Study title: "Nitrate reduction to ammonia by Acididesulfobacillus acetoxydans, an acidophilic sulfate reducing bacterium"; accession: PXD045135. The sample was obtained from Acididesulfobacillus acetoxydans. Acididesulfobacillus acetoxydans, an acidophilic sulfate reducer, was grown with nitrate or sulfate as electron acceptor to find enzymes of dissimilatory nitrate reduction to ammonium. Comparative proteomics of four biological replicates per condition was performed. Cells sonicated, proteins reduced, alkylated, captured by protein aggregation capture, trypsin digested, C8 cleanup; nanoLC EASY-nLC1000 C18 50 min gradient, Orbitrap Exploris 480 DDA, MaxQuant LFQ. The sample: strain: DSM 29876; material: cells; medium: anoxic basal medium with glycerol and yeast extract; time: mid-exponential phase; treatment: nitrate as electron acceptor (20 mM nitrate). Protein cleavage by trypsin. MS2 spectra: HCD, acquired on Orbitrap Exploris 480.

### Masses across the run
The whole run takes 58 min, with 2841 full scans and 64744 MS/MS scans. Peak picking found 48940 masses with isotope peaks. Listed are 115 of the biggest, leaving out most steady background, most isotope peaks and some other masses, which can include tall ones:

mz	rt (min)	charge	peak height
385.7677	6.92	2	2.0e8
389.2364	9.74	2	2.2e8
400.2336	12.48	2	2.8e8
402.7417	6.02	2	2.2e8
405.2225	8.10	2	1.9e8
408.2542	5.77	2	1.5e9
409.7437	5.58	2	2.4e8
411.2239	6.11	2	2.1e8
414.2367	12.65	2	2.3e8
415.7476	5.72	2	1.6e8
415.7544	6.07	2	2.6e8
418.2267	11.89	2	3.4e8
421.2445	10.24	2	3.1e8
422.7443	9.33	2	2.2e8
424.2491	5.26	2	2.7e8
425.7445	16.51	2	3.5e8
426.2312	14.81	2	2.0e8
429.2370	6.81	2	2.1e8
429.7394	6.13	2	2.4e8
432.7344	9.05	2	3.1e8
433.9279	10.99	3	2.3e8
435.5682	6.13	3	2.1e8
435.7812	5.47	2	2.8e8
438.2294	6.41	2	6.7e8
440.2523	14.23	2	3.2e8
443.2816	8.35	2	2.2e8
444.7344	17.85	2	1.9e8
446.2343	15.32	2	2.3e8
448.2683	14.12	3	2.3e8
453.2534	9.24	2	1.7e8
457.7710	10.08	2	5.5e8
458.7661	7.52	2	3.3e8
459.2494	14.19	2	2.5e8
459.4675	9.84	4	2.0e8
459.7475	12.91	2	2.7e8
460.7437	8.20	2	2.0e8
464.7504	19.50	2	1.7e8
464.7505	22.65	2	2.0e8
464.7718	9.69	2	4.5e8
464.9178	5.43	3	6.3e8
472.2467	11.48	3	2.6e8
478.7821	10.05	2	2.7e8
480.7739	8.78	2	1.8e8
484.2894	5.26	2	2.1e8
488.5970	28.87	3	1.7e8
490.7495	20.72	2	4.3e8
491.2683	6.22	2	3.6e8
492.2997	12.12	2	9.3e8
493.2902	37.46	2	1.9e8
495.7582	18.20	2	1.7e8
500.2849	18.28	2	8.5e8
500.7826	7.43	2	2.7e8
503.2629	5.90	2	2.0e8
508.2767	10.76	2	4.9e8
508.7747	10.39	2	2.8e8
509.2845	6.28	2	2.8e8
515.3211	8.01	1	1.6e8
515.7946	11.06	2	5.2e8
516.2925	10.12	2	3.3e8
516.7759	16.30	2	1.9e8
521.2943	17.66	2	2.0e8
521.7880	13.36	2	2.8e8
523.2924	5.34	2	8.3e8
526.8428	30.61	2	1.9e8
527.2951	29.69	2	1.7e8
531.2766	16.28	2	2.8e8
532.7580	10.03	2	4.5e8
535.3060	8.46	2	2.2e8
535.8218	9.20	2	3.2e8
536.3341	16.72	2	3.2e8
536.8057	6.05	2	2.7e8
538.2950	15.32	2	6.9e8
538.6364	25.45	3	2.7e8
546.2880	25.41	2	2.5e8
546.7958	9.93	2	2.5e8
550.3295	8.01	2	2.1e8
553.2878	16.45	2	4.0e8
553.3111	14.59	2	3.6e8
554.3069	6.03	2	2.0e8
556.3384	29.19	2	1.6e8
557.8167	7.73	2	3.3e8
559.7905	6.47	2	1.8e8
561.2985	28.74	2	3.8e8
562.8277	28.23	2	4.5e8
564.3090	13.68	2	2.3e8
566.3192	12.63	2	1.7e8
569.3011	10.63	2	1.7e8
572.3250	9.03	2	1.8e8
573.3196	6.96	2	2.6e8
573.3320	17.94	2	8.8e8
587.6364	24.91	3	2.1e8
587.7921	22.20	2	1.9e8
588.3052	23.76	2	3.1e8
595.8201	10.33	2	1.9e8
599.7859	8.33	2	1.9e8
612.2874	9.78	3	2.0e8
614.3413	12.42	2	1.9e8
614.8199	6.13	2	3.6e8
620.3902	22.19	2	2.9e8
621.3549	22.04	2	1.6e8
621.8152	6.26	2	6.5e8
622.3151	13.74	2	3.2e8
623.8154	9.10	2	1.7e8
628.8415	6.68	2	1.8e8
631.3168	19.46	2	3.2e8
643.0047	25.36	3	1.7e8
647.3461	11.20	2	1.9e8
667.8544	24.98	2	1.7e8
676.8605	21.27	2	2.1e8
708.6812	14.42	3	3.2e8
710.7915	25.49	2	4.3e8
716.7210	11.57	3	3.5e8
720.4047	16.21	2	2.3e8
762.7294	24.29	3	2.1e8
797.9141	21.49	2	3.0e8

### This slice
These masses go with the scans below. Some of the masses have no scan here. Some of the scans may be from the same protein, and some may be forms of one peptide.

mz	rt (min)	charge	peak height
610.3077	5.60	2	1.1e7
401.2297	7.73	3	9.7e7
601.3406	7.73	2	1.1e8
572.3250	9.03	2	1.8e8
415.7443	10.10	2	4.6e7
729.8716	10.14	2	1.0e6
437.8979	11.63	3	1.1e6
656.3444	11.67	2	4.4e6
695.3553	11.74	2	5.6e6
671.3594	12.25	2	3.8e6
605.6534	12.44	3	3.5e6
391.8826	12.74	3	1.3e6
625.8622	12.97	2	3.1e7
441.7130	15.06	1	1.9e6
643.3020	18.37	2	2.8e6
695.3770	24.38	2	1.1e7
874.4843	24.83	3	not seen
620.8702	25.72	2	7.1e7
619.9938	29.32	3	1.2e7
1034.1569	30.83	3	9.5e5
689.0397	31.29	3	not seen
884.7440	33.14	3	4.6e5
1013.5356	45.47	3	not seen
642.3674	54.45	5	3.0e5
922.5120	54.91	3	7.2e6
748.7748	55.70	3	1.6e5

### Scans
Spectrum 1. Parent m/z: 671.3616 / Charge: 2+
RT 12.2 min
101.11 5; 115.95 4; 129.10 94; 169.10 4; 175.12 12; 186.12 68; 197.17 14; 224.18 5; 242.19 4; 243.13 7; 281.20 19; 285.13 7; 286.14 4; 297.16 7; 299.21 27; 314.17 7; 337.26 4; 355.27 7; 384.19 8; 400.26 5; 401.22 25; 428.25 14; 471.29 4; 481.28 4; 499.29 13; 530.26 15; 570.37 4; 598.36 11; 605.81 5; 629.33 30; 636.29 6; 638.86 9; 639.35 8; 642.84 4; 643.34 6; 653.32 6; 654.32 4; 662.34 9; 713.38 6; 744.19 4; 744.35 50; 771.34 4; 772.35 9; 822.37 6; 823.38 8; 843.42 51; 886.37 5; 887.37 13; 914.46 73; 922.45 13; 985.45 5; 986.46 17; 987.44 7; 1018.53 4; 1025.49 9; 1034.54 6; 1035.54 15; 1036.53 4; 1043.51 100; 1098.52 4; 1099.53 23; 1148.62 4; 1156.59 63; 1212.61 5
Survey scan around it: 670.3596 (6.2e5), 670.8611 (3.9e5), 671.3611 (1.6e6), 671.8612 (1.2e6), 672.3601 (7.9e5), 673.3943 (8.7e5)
Sequence: GKIEAVDVEPER (confidence 0.99)
Assignments: 101.11 Imm-K, 169.10 b2-NH3, 175.12 y1, 186.12 b2, 242.19 internal KI, 243.13 internal IE, 281.20 b3-H2O, 286.14 internal AVD, 299.21 b3, 314.17 internal IEA, 384.19 y3-NH3, 400.26 a4, 401.22 y3, 428.25 b4, 481.28 b5-H2O, 499.29 b5, 530.26 y4, 570.37 a6, 598.36 b6, 629.33 y5, 642.84 y11++, 643.34 y11++ M+1, 713.38 b7, 744.35 y6, 843.42 y7, 914.46 y8, 1025.49 y9-H2O, 1043.51 y9, 1156.59 y10

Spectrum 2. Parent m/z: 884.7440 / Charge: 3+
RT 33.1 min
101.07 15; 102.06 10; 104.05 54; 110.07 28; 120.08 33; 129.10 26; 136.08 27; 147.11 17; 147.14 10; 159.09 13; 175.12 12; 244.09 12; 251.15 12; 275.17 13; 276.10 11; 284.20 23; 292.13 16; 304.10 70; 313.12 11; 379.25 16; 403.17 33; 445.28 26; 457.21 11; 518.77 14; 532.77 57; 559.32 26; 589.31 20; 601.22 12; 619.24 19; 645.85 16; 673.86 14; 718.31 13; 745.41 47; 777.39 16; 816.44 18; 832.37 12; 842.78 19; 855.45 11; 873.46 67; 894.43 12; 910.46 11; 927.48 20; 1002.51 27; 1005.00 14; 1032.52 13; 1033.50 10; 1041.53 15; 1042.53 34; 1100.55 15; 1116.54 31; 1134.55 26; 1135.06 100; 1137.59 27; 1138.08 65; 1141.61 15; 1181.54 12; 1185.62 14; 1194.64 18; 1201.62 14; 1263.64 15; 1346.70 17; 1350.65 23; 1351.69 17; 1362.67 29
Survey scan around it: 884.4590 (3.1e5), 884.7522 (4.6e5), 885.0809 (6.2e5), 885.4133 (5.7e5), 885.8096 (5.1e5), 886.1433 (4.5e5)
Sequence: DGMVTDVGGINDQSFNEGAWNGLQK (confidence 0.99)
Assignments: 101.07 Imm-Q, 102.06 Imm-E, 104.05 Imm-M, 120.08 Imm-F, 129.10 y1-H2O, 147.11 y1, 159.09 Imm-W, 275.17 y2, 276.10 a3, 304.10 b3, 403.17 b4, 445.28 y4, 559.32 y5, 619.24 b6, 718.31 b7, 745.41 y6, 816.44 y7, 873.46 y8, 1002.51 y9, 1116.54 y10, 1350.65 y12

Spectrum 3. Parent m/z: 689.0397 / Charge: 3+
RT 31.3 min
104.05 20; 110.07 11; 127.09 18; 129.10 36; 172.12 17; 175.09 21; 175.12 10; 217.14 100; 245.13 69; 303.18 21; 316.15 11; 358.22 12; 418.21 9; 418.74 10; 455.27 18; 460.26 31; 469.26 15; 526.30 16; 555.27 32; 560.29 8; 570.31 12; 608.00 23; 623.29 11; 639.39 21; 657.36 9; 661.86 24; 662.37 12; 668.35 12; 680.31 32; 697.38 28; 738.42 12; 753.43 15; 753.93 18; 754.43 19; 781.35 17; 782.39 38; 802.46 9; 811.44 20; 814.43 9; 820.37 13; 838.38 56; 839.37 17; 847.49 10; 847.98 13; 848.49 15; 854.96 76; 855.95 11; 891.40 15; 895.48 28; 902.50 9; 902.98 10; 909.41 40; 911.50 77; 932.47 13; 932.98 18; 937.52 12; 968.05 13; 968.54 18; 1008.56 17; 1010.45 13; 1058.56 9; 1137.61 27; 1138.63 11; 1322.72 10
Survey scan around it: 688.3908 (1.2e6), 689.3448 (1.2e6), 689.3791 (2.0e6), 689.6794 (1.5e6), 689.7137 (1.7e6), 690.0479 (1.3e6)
Sequence: unknown
A peptide near this m/z would explain some peaks: AMPPFIAINTTAGTGSEMTR, charge 3, m/z 689.34; its peaks: 175.12 y1, 680.31 y6, 781.35 y7, 838.38 y8, 909.41 y9, 1010.45 y10

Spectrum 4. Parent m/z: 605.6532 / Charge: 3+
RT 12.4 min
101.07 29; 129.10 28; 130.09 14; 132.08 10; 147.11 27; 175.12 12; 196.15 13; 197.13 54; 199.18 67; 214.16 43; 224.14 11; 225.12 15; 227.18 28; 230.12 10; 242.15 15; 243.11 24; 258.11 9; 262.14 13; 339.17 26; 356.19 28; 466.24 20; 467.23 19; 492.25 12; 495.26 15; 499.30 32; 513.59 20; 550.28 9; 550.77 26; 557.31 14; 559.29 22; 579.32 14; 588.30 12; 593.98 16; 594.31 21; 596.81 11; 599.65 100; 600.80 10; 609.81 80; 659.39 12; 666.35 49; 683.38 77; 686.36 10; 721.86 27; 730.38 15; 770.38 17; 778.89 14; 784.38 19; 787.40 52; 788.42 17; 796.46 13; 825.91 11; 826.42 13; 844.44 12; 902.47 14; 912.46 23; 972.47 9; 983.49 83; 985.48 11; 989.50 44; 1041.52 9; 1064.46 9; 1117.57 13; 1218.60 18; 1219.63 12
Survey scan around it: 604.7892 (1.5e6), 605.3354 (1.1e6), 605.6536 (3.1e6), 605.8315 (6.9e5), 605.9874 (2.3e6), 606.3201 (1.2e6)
Sequence: QLNQLTQSNEQRLDK (confidence 0.99)
Assignments: 101.07 a1, 129.10 y1-H2O, 130.09 y1-NH3, 147.11 y1, 214.16 a2, 224.14 b2-H2O, 225.12 b2-NH3, 230.12 internal TQ, 242.15 b2, 243.11 internal NQ, 258.11 internal EQ, 262.14 y2, 339.17 b3-NH3, 356.19 b3, 466.24 b4-H2O, 467.23 b4-NH3, 495.26 y8++, 550.28 y9-H2O++, 550.77 y9-NH3++, 559.29 y9++, 579.32 b5-H2O, 599.65 precursor-H2O+++, 600.80 y10-H2O++, 609.81 y10++, 659.39 y5, 666.35 y11++, 721.86 y12-NH3++, 730.38 y12++, 778.89 y13-NH3++, 787.40 y13++, 788.42 y6, 825.91 b14-H2O++, 902.47 y7, 989.50 y8, 1117.57 y9, 1218.60 y10

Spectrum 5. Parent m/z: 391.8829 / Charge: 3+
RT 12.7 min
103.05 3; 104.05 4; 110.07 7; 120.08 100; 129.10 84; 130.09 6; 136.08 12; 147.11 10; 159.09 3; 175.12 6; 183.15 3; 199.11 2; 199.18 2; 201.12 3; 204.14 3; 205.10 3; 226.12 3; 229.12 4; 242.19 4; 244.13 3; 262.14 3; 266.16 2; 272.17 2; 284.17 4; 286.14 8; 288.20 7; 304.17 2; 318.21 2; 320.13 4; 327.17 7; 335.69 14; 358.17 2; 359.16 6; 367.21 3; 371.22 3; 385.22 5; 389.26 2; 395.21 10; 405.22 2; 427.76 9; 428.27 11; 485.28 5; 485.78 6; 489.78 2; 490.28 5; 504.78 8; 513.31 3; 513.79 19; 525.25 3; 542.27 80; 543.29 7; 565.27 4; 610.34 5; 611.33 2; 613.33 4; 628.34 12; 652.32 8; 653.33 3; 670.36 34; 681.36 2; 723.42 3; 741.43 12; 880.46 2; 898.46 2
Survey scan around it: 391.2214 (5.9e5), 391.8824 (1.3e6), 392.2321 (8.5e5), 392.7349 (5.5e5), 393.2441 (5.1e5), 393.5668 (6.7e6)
Sequence: FGDLLDKTHK (confidence 0.99)
Assignments: 110.07 Imm-H, 120.08 Imm-F, 129.10 y1-H2O, 130.09 y1-NH3, 147.11 y1, 205.10 b2, 266.16 y2-H2O, 284.17 y2, 286.14 internal GDL, 320.13 b3, 367.21 y3-H2O, 371.22 y6++, 385.22 y3, 427.76 y7++, 485.28 y8++, 504.78 y9-H2O++, 513.31 y4, 513.79 y9++, 610.34 y5-H2O, 611.33 y5-NH3, 628.34 y5, 723.42 y6-H2O, 741.43 y6

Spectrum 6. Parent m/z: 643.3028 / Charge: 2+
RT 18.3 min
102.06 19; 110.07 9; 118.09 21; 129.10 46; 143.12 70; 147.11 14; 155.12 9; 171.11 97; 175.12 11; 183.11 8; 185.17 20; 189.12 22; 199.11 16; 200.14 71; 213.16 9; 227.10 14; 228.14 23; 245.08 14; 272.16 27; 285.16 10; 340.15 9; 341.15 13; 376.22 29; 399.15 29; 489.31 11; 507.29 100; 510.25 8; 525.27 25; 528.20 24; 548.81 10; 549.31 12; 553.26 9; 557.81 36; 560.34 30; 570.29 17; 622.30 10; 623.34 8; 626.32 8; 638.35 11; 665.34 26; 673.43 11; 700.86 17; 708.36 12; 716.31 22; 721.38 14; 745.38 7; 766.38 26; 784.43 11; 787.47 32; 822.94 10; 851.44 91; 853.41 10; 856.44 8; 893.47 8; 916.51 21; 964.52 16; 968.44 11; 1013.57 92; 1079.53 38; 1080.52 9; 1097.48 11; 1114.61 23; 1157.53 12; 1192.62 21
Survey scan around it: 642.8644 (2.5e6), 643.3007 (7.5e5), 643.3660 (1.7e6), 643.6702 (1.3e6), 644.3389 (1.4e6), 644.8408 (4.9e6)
Sequence: VIGEGNPGEDEAV (confidence 0.90)
Assignments: 102.06 Imm-E, 118.09 y1, 185.17 a2, 189.12 y2, 213.16 b2, 553.26 b6-NH3, 570.29 b6, 716.31 y7, 853.41 b9, 968.44 b10, 1097.48 b11
Apparently also in the isolation window: AVTPENLAITQK, charge 2, m/z 642.87; its peaks: 147.11 y1, 171.11 b2, 272.16 b3, 376.22 y3, 489.31 y4, 560.34 y5, 673.43 y6, 787.47 y7, 916.51 y8, 1013.57 y9, 1114.61 y10

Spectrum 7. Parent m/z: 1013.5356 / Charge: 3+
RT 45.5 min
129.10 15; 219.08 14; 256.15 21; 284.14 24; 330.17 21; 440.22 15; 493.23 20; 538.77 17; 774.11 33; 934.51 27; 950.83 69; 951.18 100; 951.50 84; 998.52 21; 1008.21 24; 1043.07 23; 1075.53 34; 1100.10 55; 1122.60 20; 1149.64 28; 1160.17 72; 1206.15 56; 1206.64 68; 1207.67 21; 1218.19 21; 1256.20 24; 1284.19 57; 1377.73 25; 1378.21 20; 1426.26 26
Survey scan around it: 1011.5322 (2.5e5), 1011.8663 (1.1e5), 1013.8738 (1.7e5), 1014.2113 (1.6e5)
Sequence: no peptide assigned

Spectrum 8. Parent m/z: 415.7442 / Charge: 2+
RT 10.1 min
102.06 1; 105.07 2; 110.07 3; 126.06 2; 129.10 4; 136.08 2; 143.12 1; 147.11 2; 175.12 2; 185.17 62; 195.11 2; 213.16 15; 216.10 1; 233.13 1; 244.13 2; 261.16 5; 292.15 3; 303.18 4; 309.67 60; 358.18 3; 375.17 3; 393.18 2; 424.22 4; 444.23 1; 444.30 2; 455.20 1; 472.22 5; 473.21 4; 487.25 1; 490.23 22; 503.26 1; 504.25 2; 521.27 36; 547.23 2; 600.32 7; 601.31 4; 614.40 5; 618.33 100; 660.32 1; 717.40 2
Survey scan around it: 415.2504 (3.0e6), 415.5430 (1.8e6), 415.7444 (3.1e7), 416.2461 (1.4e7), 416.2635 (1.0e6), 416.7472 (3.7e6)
Sequence: IVPPYNK (confidence 0.99)
Assignments: 129.10 y1-H2O, 136.08 Imm-Y, 147.11 y1, 185.17 a2, 195.11 internal PP, 213.16 b2, 244.13 y2-NH3, 261.16 y2, 309.67 y5++, 358.18 internal PPY, 375.17 internal PYN, 424.22 y3, 472.22 internal PPYN, 503.26 y4-H2O, 504.25 y4-NH3, 521.27 y4, 601.31 y5-NH3, 618.33 y5, 717.40 y6

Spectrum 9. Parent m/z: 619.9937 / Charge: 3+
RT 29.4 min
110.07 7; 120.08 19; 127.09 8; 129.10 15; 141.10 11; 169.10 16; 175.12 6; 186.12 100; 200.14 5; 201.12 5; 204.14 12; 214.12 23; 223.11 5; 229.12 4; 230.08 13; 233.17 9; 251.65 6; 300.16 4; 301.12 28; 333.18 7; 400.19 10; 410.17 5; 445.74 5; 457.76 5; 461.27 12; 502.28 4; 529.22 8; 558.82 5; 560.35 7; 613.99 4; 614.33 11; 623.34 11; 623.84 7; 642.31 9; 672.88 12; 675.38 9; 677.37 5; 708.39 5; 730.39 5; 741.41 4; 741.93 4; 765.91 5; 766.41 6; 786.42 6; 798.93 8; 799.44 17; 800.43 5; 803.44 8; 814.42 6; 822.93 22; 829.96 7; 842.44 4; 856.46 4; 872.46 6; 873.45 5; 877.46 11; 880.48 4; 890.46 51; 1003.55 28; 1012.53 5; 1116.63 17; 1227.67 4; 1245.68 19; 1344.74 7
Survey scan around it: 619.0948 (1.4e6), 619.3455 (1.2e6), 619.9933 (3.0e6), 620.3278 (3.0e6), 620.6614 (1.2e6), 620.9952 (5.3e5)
Sequence: NVNDAVELISQDVKEGK (confidence 0.99)
Assignments: 129.10 y1-H2O, 186.12 a2, 201.12 internal IS, 204.14 y2, 214.12 b2, 229.12 internal VE, 230.08 internal ND, 300.16 internal AVE, 301.12 internal NDA, 333.18 y3, 400.19 internal VNDA, 445.74 y8++, 461.27 y4, 502.28 y9++, 558.82 y10++, 560.35 y5, 613.99 precursor-H2O+++, 623.34 y11++, 672.88 y12++, 708.39 y13++, 765.91 y14++, 766.41 y14++ M+1, 814.42 y15-NH3++, 822.93 y15++, 872.46 y16++, 890.46 y8, 1003.55 y9, 1116.63 y10, 1227.67 y11-H2O, 1245.68 y11, 1344.74 y12

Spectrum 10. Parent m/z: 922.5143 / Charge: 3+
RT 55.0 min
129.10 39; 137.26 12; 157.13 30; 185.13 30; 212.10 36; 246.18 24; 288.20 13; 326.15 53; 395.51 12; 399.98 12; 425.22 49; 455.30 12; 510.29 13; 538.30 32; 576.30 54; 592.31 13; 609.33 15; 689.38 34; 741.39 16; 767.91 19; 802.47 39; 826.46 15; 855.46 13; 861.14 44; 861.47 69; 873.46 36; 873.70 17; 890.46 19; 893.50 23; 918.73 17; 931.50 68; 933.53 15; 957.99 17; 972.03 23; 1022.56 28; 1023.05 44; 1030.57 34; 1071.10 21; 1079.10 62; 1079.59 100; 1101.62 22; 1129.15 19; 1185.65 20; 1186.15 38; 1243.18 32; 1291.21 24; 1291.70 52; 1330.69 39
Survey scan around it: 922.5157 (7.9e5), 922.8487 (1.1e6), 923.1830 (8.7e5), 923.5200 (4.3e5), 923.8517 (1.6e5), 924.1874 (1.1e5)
Sequence: LAPNNVLTSALKNVNDAVELISQDVK (confidence 0.99)
Assignments: 129.10 y1-H2O, 157.13 a2, 185.13 b2, 246.18 y2, 326.15 internal PNN, 425.22 internal PNNV, 455.30 internal LKNV, 538.30 internal PNNVL, 576.30 y5, 592.31 b6-NH3, 609.33 b6, 689.38 y6, 802.47 y7, 861.14 y24+++, 931.50 y8, 972.03 y18++, 1022.56 y19++, 1030.57 y9, 1079.10 y20++, 1101.62 y10, 1185.65 y22++, 1186.15 y22++ M+1, 1291.21 y24++, 1291.70 y24++ M+1, 1330.69 y12

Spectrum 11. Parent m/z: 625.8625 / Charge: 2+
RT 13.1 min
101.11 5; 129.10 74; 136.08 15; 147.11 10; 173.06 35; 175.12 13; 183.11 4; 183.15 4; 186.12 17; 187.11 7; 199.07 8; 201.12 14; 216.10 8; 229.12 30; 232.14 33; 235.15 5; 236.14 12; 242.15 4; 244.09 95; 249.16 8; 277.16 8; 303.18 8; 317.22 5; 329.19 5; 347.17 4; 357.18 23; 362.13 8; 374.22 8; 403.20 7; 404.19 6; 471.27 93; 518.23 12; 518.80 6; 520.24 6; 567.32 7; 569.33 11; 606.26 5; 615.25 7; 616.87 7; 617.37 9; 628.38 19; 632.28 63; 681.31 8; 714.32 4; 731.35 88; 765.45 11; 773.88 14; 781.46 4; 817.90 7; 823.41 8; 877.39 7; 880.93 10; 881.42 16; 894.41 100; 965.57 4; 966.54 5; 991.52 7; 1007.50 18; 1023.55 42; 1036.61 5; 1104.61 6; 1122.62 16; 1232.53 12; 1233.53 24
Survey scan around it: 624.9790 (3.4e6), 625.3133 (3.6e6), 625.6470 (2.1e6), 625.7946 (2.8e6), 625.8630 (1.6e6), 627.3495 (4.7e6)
Sequence: KVGGQTISYGLK (confidence 0.90)
Assignments: 101.11 a1, 129.10 y1-H2O, 136.08 Imm-Y, 147.11 y1, 277.16 b6-H2O++, 317.22 y3, 567.32 y5, 781.46 y7, 966.54 y9, 991.52 b10, 1023.55 y10, 1104.61 b11, 1122.62 y11

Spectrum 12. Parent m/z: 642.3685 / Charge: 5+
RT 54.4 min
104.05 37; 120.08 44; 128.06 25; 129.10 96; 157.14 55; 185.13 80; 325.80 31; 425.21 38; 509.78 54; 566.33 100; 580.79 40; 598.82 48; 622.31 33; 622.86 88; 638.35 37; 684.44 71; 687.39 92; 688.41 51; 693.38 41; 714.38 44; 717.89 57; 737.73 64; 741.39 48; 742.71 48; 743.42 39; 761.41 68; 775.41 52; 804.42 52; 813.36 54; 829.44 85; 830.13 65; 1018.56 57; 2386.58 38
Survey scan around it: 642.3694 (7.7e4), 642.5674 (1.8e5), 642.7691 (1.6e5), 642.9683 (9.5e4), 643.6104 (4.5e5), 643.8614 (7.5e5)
Sequence: LAPNNVLTSALKNVNDAVELISQDVKEGKK (confidence 0.60)
Assignments: 129.10 y1-H2O, 157.14 a2, 185.13 b2, 425.21 internal PNNV, 509.78 y9++, 566.33 y10++, 622.86 y11++, 687.39 y12++, 829.44 y23+++, 1018.56 y9

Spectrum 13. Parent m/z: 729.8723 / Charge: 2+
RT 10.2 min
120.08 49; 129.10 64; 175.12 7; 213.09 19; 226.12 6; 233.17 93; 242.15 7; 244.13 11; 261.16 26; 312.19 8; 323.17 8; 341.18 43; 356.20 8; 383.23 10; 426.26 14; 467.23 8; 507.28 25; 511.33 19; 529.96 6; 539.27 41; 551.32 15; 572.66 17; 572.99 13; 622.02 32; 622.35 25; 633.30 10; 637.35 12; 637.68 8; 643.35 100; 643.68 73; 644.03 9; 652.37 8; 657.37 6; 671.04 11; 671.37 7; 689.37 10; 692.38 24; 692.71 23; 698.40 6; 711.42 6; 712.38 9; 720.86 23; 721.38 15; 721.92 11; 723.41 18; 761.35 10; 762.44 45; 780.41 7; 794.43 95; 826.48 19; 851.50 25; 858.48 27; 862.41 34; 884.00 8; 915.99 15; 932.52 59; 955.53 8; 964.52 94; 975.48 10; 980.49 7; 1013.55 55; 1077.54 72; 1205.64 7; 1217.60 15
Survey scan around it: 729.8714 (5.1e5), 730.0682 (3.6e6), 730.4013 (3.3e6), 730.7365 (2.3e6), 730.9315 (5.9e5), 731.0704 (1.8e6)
Against scan 4, this peptide measures about 356.21 Da lighter. Recurring here: scan 4's b2 and b3. Moved by the same mass: that scan's y8 to 633.30 (y5 here), y9 to 761.35 (y6 here), y10 to 862.41 (y7 here).
Sequence: QLNQLTQSNEQR (confidence 0.90)
Assignments: 175.12 y1, 242.15 b2, 356.20 b3, 467.23 b4-NH3, 633.30 y5, 698.40 b6, 720.86 precursor-H2O++, 761.35 y6, 862.41 y7, 975.48 y8, 1217.60 y10

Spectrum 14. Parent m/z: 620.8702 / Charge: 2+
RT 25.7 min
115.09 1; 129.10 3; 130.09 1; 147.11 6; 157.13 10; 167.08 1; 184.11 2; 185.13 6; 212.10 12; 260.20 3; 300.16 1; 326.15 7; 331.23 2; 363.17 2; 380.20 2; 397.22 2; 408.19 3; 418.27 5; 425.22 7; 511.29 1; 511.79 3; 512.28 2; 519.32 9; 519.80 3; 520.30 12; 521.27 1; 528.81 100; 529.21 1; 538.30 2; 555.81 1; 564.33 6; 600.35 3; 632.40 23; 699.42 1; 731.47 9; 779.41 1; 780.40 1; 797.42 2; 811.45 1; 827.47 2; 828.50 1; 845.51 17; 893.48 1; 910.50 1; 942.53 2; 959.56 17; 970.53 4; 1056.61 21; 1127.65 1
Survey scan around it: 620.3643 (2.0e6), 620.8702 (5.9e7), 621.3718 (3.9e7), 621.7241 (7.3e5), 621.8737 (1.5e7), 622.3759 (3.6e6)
Sequence: LAPNNVLTSALK (confidence 0.99)
Assignments: 129.10 y1-H2O, 130.09 y1-NH3, 147.11 y1, 157.13 a2, 184.11 internal PN-CO, 185.13 b2, 212.10 internal PN, 260.20 y2, 326.15 internal PNN, 331.23 y3, 418.27 y4, 425.22 internal PNNV, 519.32 y5, 519.80 y10-H2O++, 520.30 y10-NH3++, 528.81 y10++, 538.30 internal PNNVL, 555.81 y11-NH3++, 564.33 y11++, 632.40 y6, 731.47 y7, 845.51 y8, 893.48 b9-NH3, 910.50 b9, 942.53 y9-NH3, 959.56 y9, 1056.61 y10, 1127.65 y11

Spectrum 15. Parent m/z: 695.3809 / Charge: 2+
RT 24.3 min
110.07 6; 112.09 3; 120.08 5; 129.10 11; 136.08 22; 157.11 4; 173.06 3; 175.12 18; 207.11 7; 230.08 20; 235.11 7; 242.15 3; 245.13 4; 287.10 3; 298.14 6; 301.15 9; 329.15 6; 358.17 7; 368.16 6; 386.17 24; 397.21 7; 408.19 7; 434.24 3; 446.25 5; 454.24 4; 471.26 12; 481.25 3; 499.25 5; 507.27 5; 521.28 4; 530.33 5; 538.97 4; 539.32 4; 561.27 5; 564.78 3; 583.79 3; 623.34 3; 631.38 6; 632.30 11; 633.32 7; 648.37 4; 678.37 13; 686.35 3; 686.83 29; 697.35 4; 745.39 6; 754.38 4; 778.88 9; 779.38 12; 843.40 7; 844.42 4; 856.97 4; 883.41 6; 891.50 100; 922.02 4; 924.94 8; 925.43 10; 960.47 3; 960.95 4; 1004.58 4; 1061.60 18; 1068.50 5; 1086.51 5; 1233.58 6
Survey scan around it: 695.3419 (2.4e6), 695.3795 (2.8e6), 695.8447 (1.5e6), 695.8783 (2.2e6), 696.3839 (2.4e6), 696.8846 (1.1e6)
Sequence: DGGVGIPYTAQAIK (confidence 0.99)
Assignments: 129.10 y1-H2O, 136.08 Imm-Y, 173.06 b2, 230.08 b3, 301.15 a4, 329.15 b4, 358.17 a5, 368.16 b5-H2O, 386.17 b5, 446.25 y8++, 471.26 a6, 481.25 b6-H2O, 499.25 b6, 530.33 y5, 561.27 internal PYTAQ, 631.38 y6, 632.30 internal PYTAQA, 891.50 y8, 1004.58 y9, 1061.60 y10
Apparently also in the isolation window: RFYGVMEGQFR, charge 2, m/z 695.34; its peaks: 175.12 y1, 507.27 y4, 623.34 b5, 883.41 b7, 1068.50 b9, 1086.51 y9, 1233.58 y10

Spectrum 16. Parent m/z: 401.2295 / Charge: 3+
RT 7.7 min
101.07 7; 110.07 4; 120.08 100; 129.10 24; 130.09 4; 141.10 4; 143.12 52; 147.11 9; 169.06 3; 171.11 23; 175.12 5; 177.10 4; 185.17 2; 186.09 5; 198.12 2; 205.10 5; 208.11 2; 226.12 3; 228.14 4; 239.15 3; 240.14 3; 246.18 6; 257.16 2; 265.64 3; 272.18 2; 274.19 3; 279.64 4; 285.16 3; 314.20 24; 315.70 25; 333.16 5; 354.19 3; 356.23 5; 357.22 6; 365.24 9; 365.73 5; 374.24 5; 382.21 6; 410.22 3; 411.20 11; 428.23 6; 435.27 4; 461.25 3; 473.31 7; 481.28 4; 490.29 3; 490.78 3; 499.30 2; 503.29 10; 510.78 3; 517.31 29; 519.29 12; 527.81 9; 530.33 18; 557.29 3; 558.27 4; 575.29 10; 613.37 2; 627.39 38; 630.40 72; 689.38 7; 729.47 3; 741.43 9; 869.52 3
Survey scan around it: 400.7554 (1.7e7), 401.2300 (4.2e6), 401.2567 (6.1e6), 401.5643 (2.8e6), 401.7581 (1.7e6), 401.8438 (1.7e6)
Sequence: FGQKNPGVQVK (confidence 0.99)
Assignments: 101.07 Imm-Q, 120.08 Imm-F, 129.10 y1-H2O, 130.09 y1-NH3, 147.11 y1, 177.10 a2, 186.09 internal GQ, 205.10 b2, 228.14 internal VQ, 246.18 y2, 257.16 internal QK, 279.64 b5-NH3++, 285.16 internal GVQ, 314.20 y6++, 333.16 b3, 356.23 y3-H2O, 357.22 y3-NH3, 374.24 y3, 382.21 internal PGVQ, 428.23 internal GQKN, 435.27 y8++, 461.25 b4, 473.31 y4, 481.28 internal PGVQV, 490.78 y9-NH3++, 499.30 y9++, 519.29 y10-NH3++, 527.81 y10++, 530.33 y5, 557.29 b5-H2O, 558.27 b5-NH3, 575.29 b5, 627.39 y6, 741.43 y7, 869.52 y8

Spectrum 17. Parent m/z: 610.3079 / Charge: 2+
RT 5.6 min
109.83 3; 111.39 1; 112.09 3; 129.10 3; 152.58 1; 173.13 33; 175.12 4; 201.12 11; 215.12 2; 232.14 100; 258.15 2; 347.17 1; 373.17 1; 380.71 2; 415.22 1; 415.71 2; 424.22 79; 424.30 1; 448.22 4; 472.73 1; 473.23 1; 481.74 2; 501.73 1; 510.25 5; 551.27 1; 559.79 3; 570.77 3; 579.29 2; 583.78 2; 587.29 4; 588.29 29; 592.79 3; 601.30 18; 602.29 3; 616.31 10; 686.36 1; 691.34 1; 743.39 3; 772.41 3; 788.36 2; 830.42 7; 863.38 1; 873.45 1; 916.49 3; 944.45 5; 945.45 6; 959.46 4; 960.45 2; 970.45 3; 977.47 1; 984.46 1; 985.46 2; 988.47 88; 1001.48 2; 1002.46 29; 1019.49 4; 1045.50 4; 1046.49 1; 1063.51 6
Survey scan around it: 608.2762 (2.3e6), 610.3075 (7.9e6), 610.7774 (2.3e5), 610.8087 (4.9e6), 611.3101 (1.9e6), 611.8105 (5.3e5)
Sequence: TVGDSGVRTDGR (confidence 0.99)
Assignments: 112.09 Imm-R-NH3, 173.13 a2, 175.12 y1, 201.12 b2, 215.12 y2-NH3, 232.14 y2, 258.15 b3, 347.17 y3, 373.17 b4, 380.71 y7++, 415.22 y8-H2O++, 415.71 y8-NH3++, 424.22 y8++, 448.22 y4, 472.73 y9-H2O++, 473.23 y9-NH3++, 481.74 y9++, 501.73 y10-NH3++, 510.25 y10++, 551.27 y11-NH3++, 559.79 y11++, 587.29 y5-NH3, 601.30 precursor-H2O++, 616.31 b7, 686.36 y6-NH3, 743.39 y7-NH3, 772.41 b8, 830.42 y8-NH3, 873.45 b9, 944.45 y9-H2O, 945.45 y9-NH3, 970.45 b10-H2O, 988.47 b10, 1001.48 y10-H2O, 1002.46 y10-NH3, 1019.49 y10, 1045.50 b11

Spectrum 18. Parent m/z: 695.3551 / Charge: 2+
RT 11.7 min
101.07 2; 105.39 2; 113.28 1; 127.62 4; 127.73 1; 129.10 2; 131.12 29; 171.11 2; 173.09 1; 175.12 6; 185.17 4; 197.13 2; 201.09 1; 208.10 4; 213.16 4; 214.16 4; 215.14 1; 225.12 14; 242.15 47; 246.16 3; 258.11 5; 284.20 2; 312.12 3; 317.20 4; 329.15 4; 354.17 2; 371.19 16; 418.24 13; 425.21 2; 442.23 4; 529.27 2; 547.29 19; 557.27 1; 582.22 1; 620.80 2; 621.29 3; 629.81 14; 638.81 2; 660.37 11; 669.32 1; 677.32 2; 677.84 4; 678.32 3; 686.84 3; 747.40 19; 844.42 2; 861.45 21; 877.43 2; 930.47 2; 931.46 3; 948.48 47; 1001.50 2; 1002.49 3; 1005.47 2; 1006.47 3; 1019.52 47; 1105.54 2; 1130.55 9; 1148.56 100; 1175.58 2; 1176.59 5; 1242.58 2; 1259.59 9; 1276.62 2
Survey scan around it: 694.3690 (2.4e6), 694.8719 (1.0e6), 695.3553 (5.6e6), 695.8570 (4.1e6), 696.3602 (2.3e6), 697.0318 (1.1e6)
Sequence: LQEASNSIETAAR (confidence 0.99)
Assignments: 101.07 Imm-Q, 173.09 internal TA, 175.12 y1, 201.09 internal EA, 214.16 a2, 225.12 b2-NH3, 242.15 b2, 246.16 y2, 258.11 internal QE, 317.20 y3, 329.15 internal QEA, 354.17 b3-NH3, 371.19 b3, 418.24 y4, 425.21 b4-NH3, 442.23 b4, 529.27 b5, 547.29 y5, 629.81 y12-H2O++, 638.81 y12++, 660.37 y6, 686.84 precursor-NH3++, 747.40 y7, 844.42 y8-NH3, 861.45 y8, 930.47 y9-H2O, 931.46 y9-NH3, 948.48 y9, 1001.50 y10-H2O, 1002.49 y10-NH3, 1019.52 y10, 1130.55 y11-H2O, 1148.56 y11, 1259.59 y12-NH3, 1276.62 y12

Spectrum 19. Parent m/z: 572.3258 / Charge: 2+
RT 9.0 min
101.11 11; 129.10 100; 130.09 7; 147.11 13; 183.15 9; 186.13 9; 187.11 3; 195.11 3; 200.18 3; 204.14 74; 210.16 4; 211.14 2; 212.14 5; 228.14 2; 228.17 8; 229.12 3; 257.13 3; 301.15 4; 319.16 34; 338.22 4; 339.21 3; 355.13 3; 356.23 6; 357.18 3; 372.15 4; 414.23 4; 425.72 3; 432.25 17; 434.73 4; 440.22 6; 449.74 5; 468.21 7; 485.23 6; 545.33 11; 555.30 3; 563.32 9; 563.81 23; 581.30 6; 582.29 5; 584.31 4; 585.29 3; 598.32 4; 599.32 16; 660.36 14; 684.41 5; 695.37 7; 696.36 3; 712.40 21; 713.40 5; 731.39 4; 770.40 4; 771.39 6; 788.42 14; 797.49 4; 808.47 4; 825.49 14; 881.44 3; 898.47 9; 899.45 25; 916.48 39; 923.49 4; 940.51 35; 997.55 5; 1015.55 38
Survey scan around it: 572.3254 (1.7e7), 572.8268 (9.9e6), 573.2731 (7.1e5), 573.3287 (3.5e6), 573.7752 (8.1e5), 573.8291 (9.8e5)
Sequence: KVQQDIIDGK (confidence 0.99)
Assignments: 101.11 a1, 129.10 y1-H2O, 130.09 y1-NH3, 147.11 y1, 186.13 y2-H2O, 187.11 y2-NH3, 200.18 a2, 204.14 y2, 210.16 b2-H2O, 211.14 b2-NH3, 228.14 internal VQ, 228.17 b2, 229.12 internal DI, 257.13 internal QQ, 301.15 y3-H2O, 319.16 y3, 338.22 b3-H2O, 339.21 b3-NH3, 356.23 b3, 357.18 internal QDI, 372.15 internal QQD, 414.23 y4-H2O, 432.25 y4, 449.74 y8-H2O++, 485.23 internal QQDI, 545.33 y5, 563.32 precursor-H2O++, 563.81 precursor-NH3++, 582.29 b5-NH3, 599.32 b5, 660.36 y6, 684.41 a6, 695.37 b6-NH3, 712.40 b6, 770.40 y7-H2O, 771.39 y7-NH3, 788.42 y7, 797.49 a7, 808.47 b7-NH3, 825.49 b7, 898.47 y8-H2O, 899.45 y8-NH3, 916.48 y8, 923.49 b8-NH3, 940.51 b8, 1015.55 y9

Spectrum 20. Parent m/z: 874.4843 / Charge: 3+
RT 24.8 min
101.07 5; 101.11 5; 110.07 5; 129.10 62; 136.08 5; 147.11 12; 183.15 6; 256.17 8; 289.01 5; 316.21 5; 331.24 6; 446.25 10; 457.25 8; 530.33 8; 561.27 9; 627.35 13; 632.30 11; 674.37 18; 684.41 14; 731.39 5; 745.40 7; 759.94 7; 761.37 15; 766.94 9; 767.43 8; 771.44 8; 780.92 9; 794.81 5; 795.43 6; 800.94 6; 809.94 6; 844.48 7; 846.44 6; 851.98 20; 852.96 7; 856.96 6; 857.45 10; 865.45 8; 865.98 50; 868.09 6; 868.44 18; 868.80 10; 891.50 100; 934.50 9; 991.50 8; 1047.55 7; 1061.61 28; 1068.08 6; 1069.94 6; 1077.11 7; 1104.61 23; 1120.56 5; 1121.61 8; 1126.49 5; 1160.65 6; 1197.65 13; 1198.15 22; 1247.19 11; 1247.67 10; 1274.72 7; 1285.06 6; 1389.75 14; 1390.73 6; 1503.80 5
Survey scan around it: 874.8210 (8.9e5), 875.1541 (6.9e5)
Compared with scan 15, this peptide measures about 1231.68 Da heavier. The peaks in common include that scan's y5, y8, y8++ and y10.
Sequence: KVGGQTISYGLKDGGVGIPYTAQAIK (confidence 0.99)
Assignments: 101.07 Imm-Q, 101.11 a1, 129.10 y1-H2O, 136.08 Imm-Y, 147.11 y1, 331.24 y3, 446.25 y8++, 530.33 y5, 561.27 internal PYTAQ, 632.30 internal PYTAQA, 674.37 b13++, 684.41 b7, 731.39 b15++, 771.44 b8, 780.92 b16++, 844.48 y17++, 856.96 b18-H2O++, 865.98 b18++, 868.80 precursor-NH3+++, 891.50 y8, 934.50 b9, 1061.61 y10, 1068.08 y21-NH3++, 1104.61 b11, 1197.65 y24++, 1198.15 y24++ M+1, 1247.19 y25++, 1274.72 y13, 1389.75 y14

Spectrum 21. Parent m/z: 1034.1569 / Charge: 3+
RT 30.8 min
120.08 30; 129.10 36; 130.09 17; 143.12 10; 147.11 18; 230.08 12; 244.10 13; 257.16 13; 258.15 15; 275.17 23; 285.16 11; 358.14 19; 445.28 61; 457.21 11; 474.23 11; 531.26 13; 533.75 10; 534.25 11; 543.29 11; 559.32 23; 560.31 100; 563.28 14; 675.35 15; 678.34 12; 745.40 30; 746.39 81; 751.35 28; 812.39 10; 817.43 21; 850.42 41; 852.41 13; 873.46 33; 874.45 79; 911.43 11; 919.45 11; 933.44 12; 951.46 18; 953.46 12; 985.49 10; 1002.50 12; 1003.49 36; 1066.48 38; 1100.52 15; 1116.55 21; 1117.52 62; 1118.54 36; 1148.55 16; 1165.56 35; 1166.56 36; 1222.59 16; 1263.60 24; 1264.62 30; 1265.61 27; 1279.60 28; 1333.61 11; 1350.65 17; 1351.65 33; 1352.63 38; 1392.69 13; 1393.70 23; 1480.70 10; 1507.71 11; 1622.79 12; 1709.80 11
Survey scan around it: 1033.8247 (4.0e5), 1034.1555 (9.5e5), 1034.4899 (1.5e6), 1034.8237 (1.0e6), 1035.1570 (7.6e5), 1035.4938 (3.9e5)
Relative to scan 2, this peptide measures about 448.24 Da heavier. Shared peaks include that scan's y1, y2 and y4.
Sequence: ATFKDGMVTDVGGINDQSFNEGAWN(+0.98)GLQK (confidence 0.98)
Assignments: 120.08 Imm-F, 129.10 y1-H2O, 130.09 y1-NH3, 147.11 y1, 230.08 internal ND, 244.10 internal DQ, 257.16 y2-H2O, 258.15 y2-NH3, 275.17 y2, 285.16 internal GIN, 358.14 internal NDQ, 445.28 y4, 533.75 b10++, 534.25 b10++ M+1, 543.29 y5-NH3, 560.31 y5, 563.28 b5, 746.39 y6, 751.35 b7, 817.43 y7, 850.42 b8, 874.45 y8, 911.43 y16++, 933.44 b9-H2O, 951.46 b9, 985.49 y9-H2O, 1003.49 y9, 1066.48 b10, 1100.52 y10-NH3, 1117.52 y10, 1148.55 b11-NH3, 1165.56 b11, 1166.56 y22-H2O++, 1222.59 b12, 1264.62 y11, 1279.60 b13, 1333.61 y12-H2O, 1351.65 y12, 1392.69 b14

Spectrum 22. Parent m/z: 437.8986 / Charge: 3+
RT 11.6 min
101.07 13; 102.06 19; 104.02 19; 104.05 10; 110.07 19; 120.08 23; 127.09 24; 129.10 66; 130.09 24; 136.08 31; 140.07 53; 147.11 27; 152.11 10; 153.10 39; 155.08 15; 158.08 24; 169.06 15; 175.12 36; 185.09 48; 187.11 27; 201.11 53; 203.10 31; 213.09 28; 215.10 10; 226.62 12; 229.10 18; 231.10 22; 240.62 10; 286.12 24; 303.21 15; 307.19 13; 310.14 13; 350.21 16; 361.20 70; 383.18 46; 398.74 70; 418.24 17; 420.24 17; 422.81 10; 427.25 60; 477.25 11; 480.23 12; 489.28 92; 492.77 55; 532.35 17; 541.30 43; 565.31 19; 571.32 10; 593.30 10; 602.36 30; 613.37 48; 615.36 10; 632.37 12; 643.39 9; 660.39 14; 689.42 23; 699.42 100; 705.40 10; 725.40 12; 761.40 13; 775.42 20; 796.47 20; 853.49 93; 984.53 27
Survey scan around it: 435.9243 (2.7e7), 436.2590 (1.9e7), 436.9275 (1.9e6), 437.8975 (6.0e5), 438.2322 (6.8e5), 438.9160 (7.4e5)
Sequence: ETPMGPPLADRK (confidence 0.99)
Assignments: 102.06 a1, 104.05 Imm-M, 127.09 internal GP-CO, 129.10 y1-H2O, 130.09 y1-NH3, 147.11 y1, 152.11 y2++, 155.08 internal GP, 201.11 internal PM-CO, 203.10 a2, 213.09 b2-H2O, 229.10 internal PM, 231.10 b2, 286.12 internal PMG, 303.21 y2, 310.14 b3-H2O, 350.21 y6++, 361.20 y10+++, 383.18 internal PMGP, 398.74 y7++, 418.24 y3, 427.25 y8++, 480.23 internal PMGPP, 489.28 y4, 492.77 y9++, 541.30 y10++, 602.36 y5, 699.42 y6, 796.47 y7, 853.49 y8, 984.53 y9

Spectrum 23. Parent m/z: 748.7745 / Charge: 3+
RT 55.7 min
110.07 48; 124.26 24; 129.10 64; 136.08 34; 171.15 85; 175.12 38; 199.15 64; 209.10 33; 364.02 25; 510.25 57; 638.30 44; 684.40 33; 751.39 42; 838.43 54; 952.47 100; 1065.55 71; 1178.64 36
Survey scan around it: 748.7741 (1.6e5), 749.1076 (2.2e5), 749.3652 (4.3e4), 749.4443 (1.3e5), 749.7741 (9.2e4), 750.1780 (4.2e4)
Sequence: VVITGPTTLLALLNSLQMGFR (confidence 0.90)
Assignments: 171.15 a2, 175.12 y1, 199.15 b2, 510.25 y4, 638.30 y5, 751.39 y6, 838.43 y7, 952.47 y8, 1065.55 y9, 1178.64 y10

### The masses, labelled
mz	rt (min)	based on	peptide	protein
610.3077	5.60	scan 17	TVGDSGVRTDGR	UPF0251 protein DEACI_1024 (A0A8S0WWQ1)
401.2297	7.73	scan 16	FGQKNPGVQVK	Basic membrane protein (A0A8S0XX55)
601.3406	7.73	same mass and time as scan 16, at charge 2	FGQKNPGVQVK	Basic membrane protein (A0A8S0XX55)
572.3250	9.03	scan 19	KVQQDIIDGK	Basic membrane protein (A0A8S0XX55)
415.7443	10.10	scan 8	IVPPYNK	Basic membrane protein (A0A8S0XX55)
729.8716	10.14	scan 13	QLNQLTQSNEQR	DNA recombination RmuC (A0A8S0WA76)
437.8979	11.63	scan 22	ETPMGPPLADRK	Methylene-fatty-acyl-phospholipid synthase/demethylmenaquinone methyltransferase (A0A8S0XC23)
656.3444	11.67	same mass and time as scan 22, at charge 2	ETPMGPPLADRK	Methylene-fatty-acyl-phospholipid synthase/demethylmenaquinone methyltransferase (A0A8S0XC23)
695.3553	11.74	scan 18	LQEASNSIETAAR	DNA recombination RmuC (A0A8S0WA76)
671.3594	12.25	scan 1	GKIEAVDVEPER	Methylene-fatty-acyl-phospholipid synthase/demethylmenaquinone methyltransferase (A0A8S0XC23)
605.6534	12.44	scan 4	QLNQLTQSNEQRLDK	DNA recombination RmuC (A0A8S0WA76)
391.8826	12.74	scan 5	FGDLLDKTHK	DNA recombination RmuC (A0A8S0WA76)
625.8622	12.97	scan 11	KVGGQTISYGLK	Basic membrane protein (A0A8S0XX55)
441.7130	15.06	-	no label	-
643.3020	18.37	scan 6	VIGEGNPGEDEAV	DNA recombination RmuC (A0A8S0WA76)
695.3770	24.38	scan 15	DGGVGIPYTAQAIK	Basic membrane protein (A0A8S0XX55)
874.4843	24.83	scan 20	KVGGQTISYGLKDGGVGIPYTAQAIK	Basic membrane protein (A0A8S0XX55)
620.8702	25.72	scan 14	LAPNNVLTSALK	Basic membrane protein (A0A8S0XX55)
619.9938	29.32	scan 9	NVNDAVELISQDVKEGK	Basic membrane protein (A0A8S0XX55)
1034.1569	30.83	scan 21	ATFKDGMVTDVGGINDQSFNEGAWN(+0.98)GLQK	Basic membrane protein (A0A8S0XX55)
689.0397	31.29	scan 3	no label	-
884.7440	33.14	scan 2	DGMVTDVGGINDQSFNEGAWNGLQK	Basic membrane protein (A0A8S0XX55)
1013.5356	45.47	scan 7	no label	-
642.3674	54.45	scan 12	LAPNNVLTSALKNVNDAVELISQDVKEGKK (uncertain)	Basic membrane protein (A0A8S0XX55), if the peptide is right
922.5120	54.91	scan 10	LAPNNVLTSALKNVNDAVELISQDVK	Basic membrane protein (A0A8S0XX55)
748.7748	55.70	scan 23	VVITGPTTLLALLNSLQMGFR	DNA recombination RmuC (A0A8S0WA76)

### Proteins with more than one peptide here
- Scans 1 and 22: 2 peptides of Methylene-fatty-acyl-phospholipid synthase/demethylmenaquinone methyltransferase (DEACI_2567, A0A8S0XC23). These scans cover residues 69-80 and 155-166 of its 204 residues.
- Scans 2, 8, 9, 10, 11, 14, 15, 16, 19, 20 and 21: 11 peptides of Basic membrane protein (DEACI_0588, A0A8S0XX55). These scans cover residues 38-77, 262-316 and 328-344 of its 355 residues. Scan 12 may belong here too.
- Scans 4, 5, 6, 13, 18 and 23: 6 peptides of DNA recombination RmuC (DEACI_4032, A0A8S0WA76). These scans cover residues 92-106, 327-347, 372-381, 383-395 and 418-430 of its 430 residues.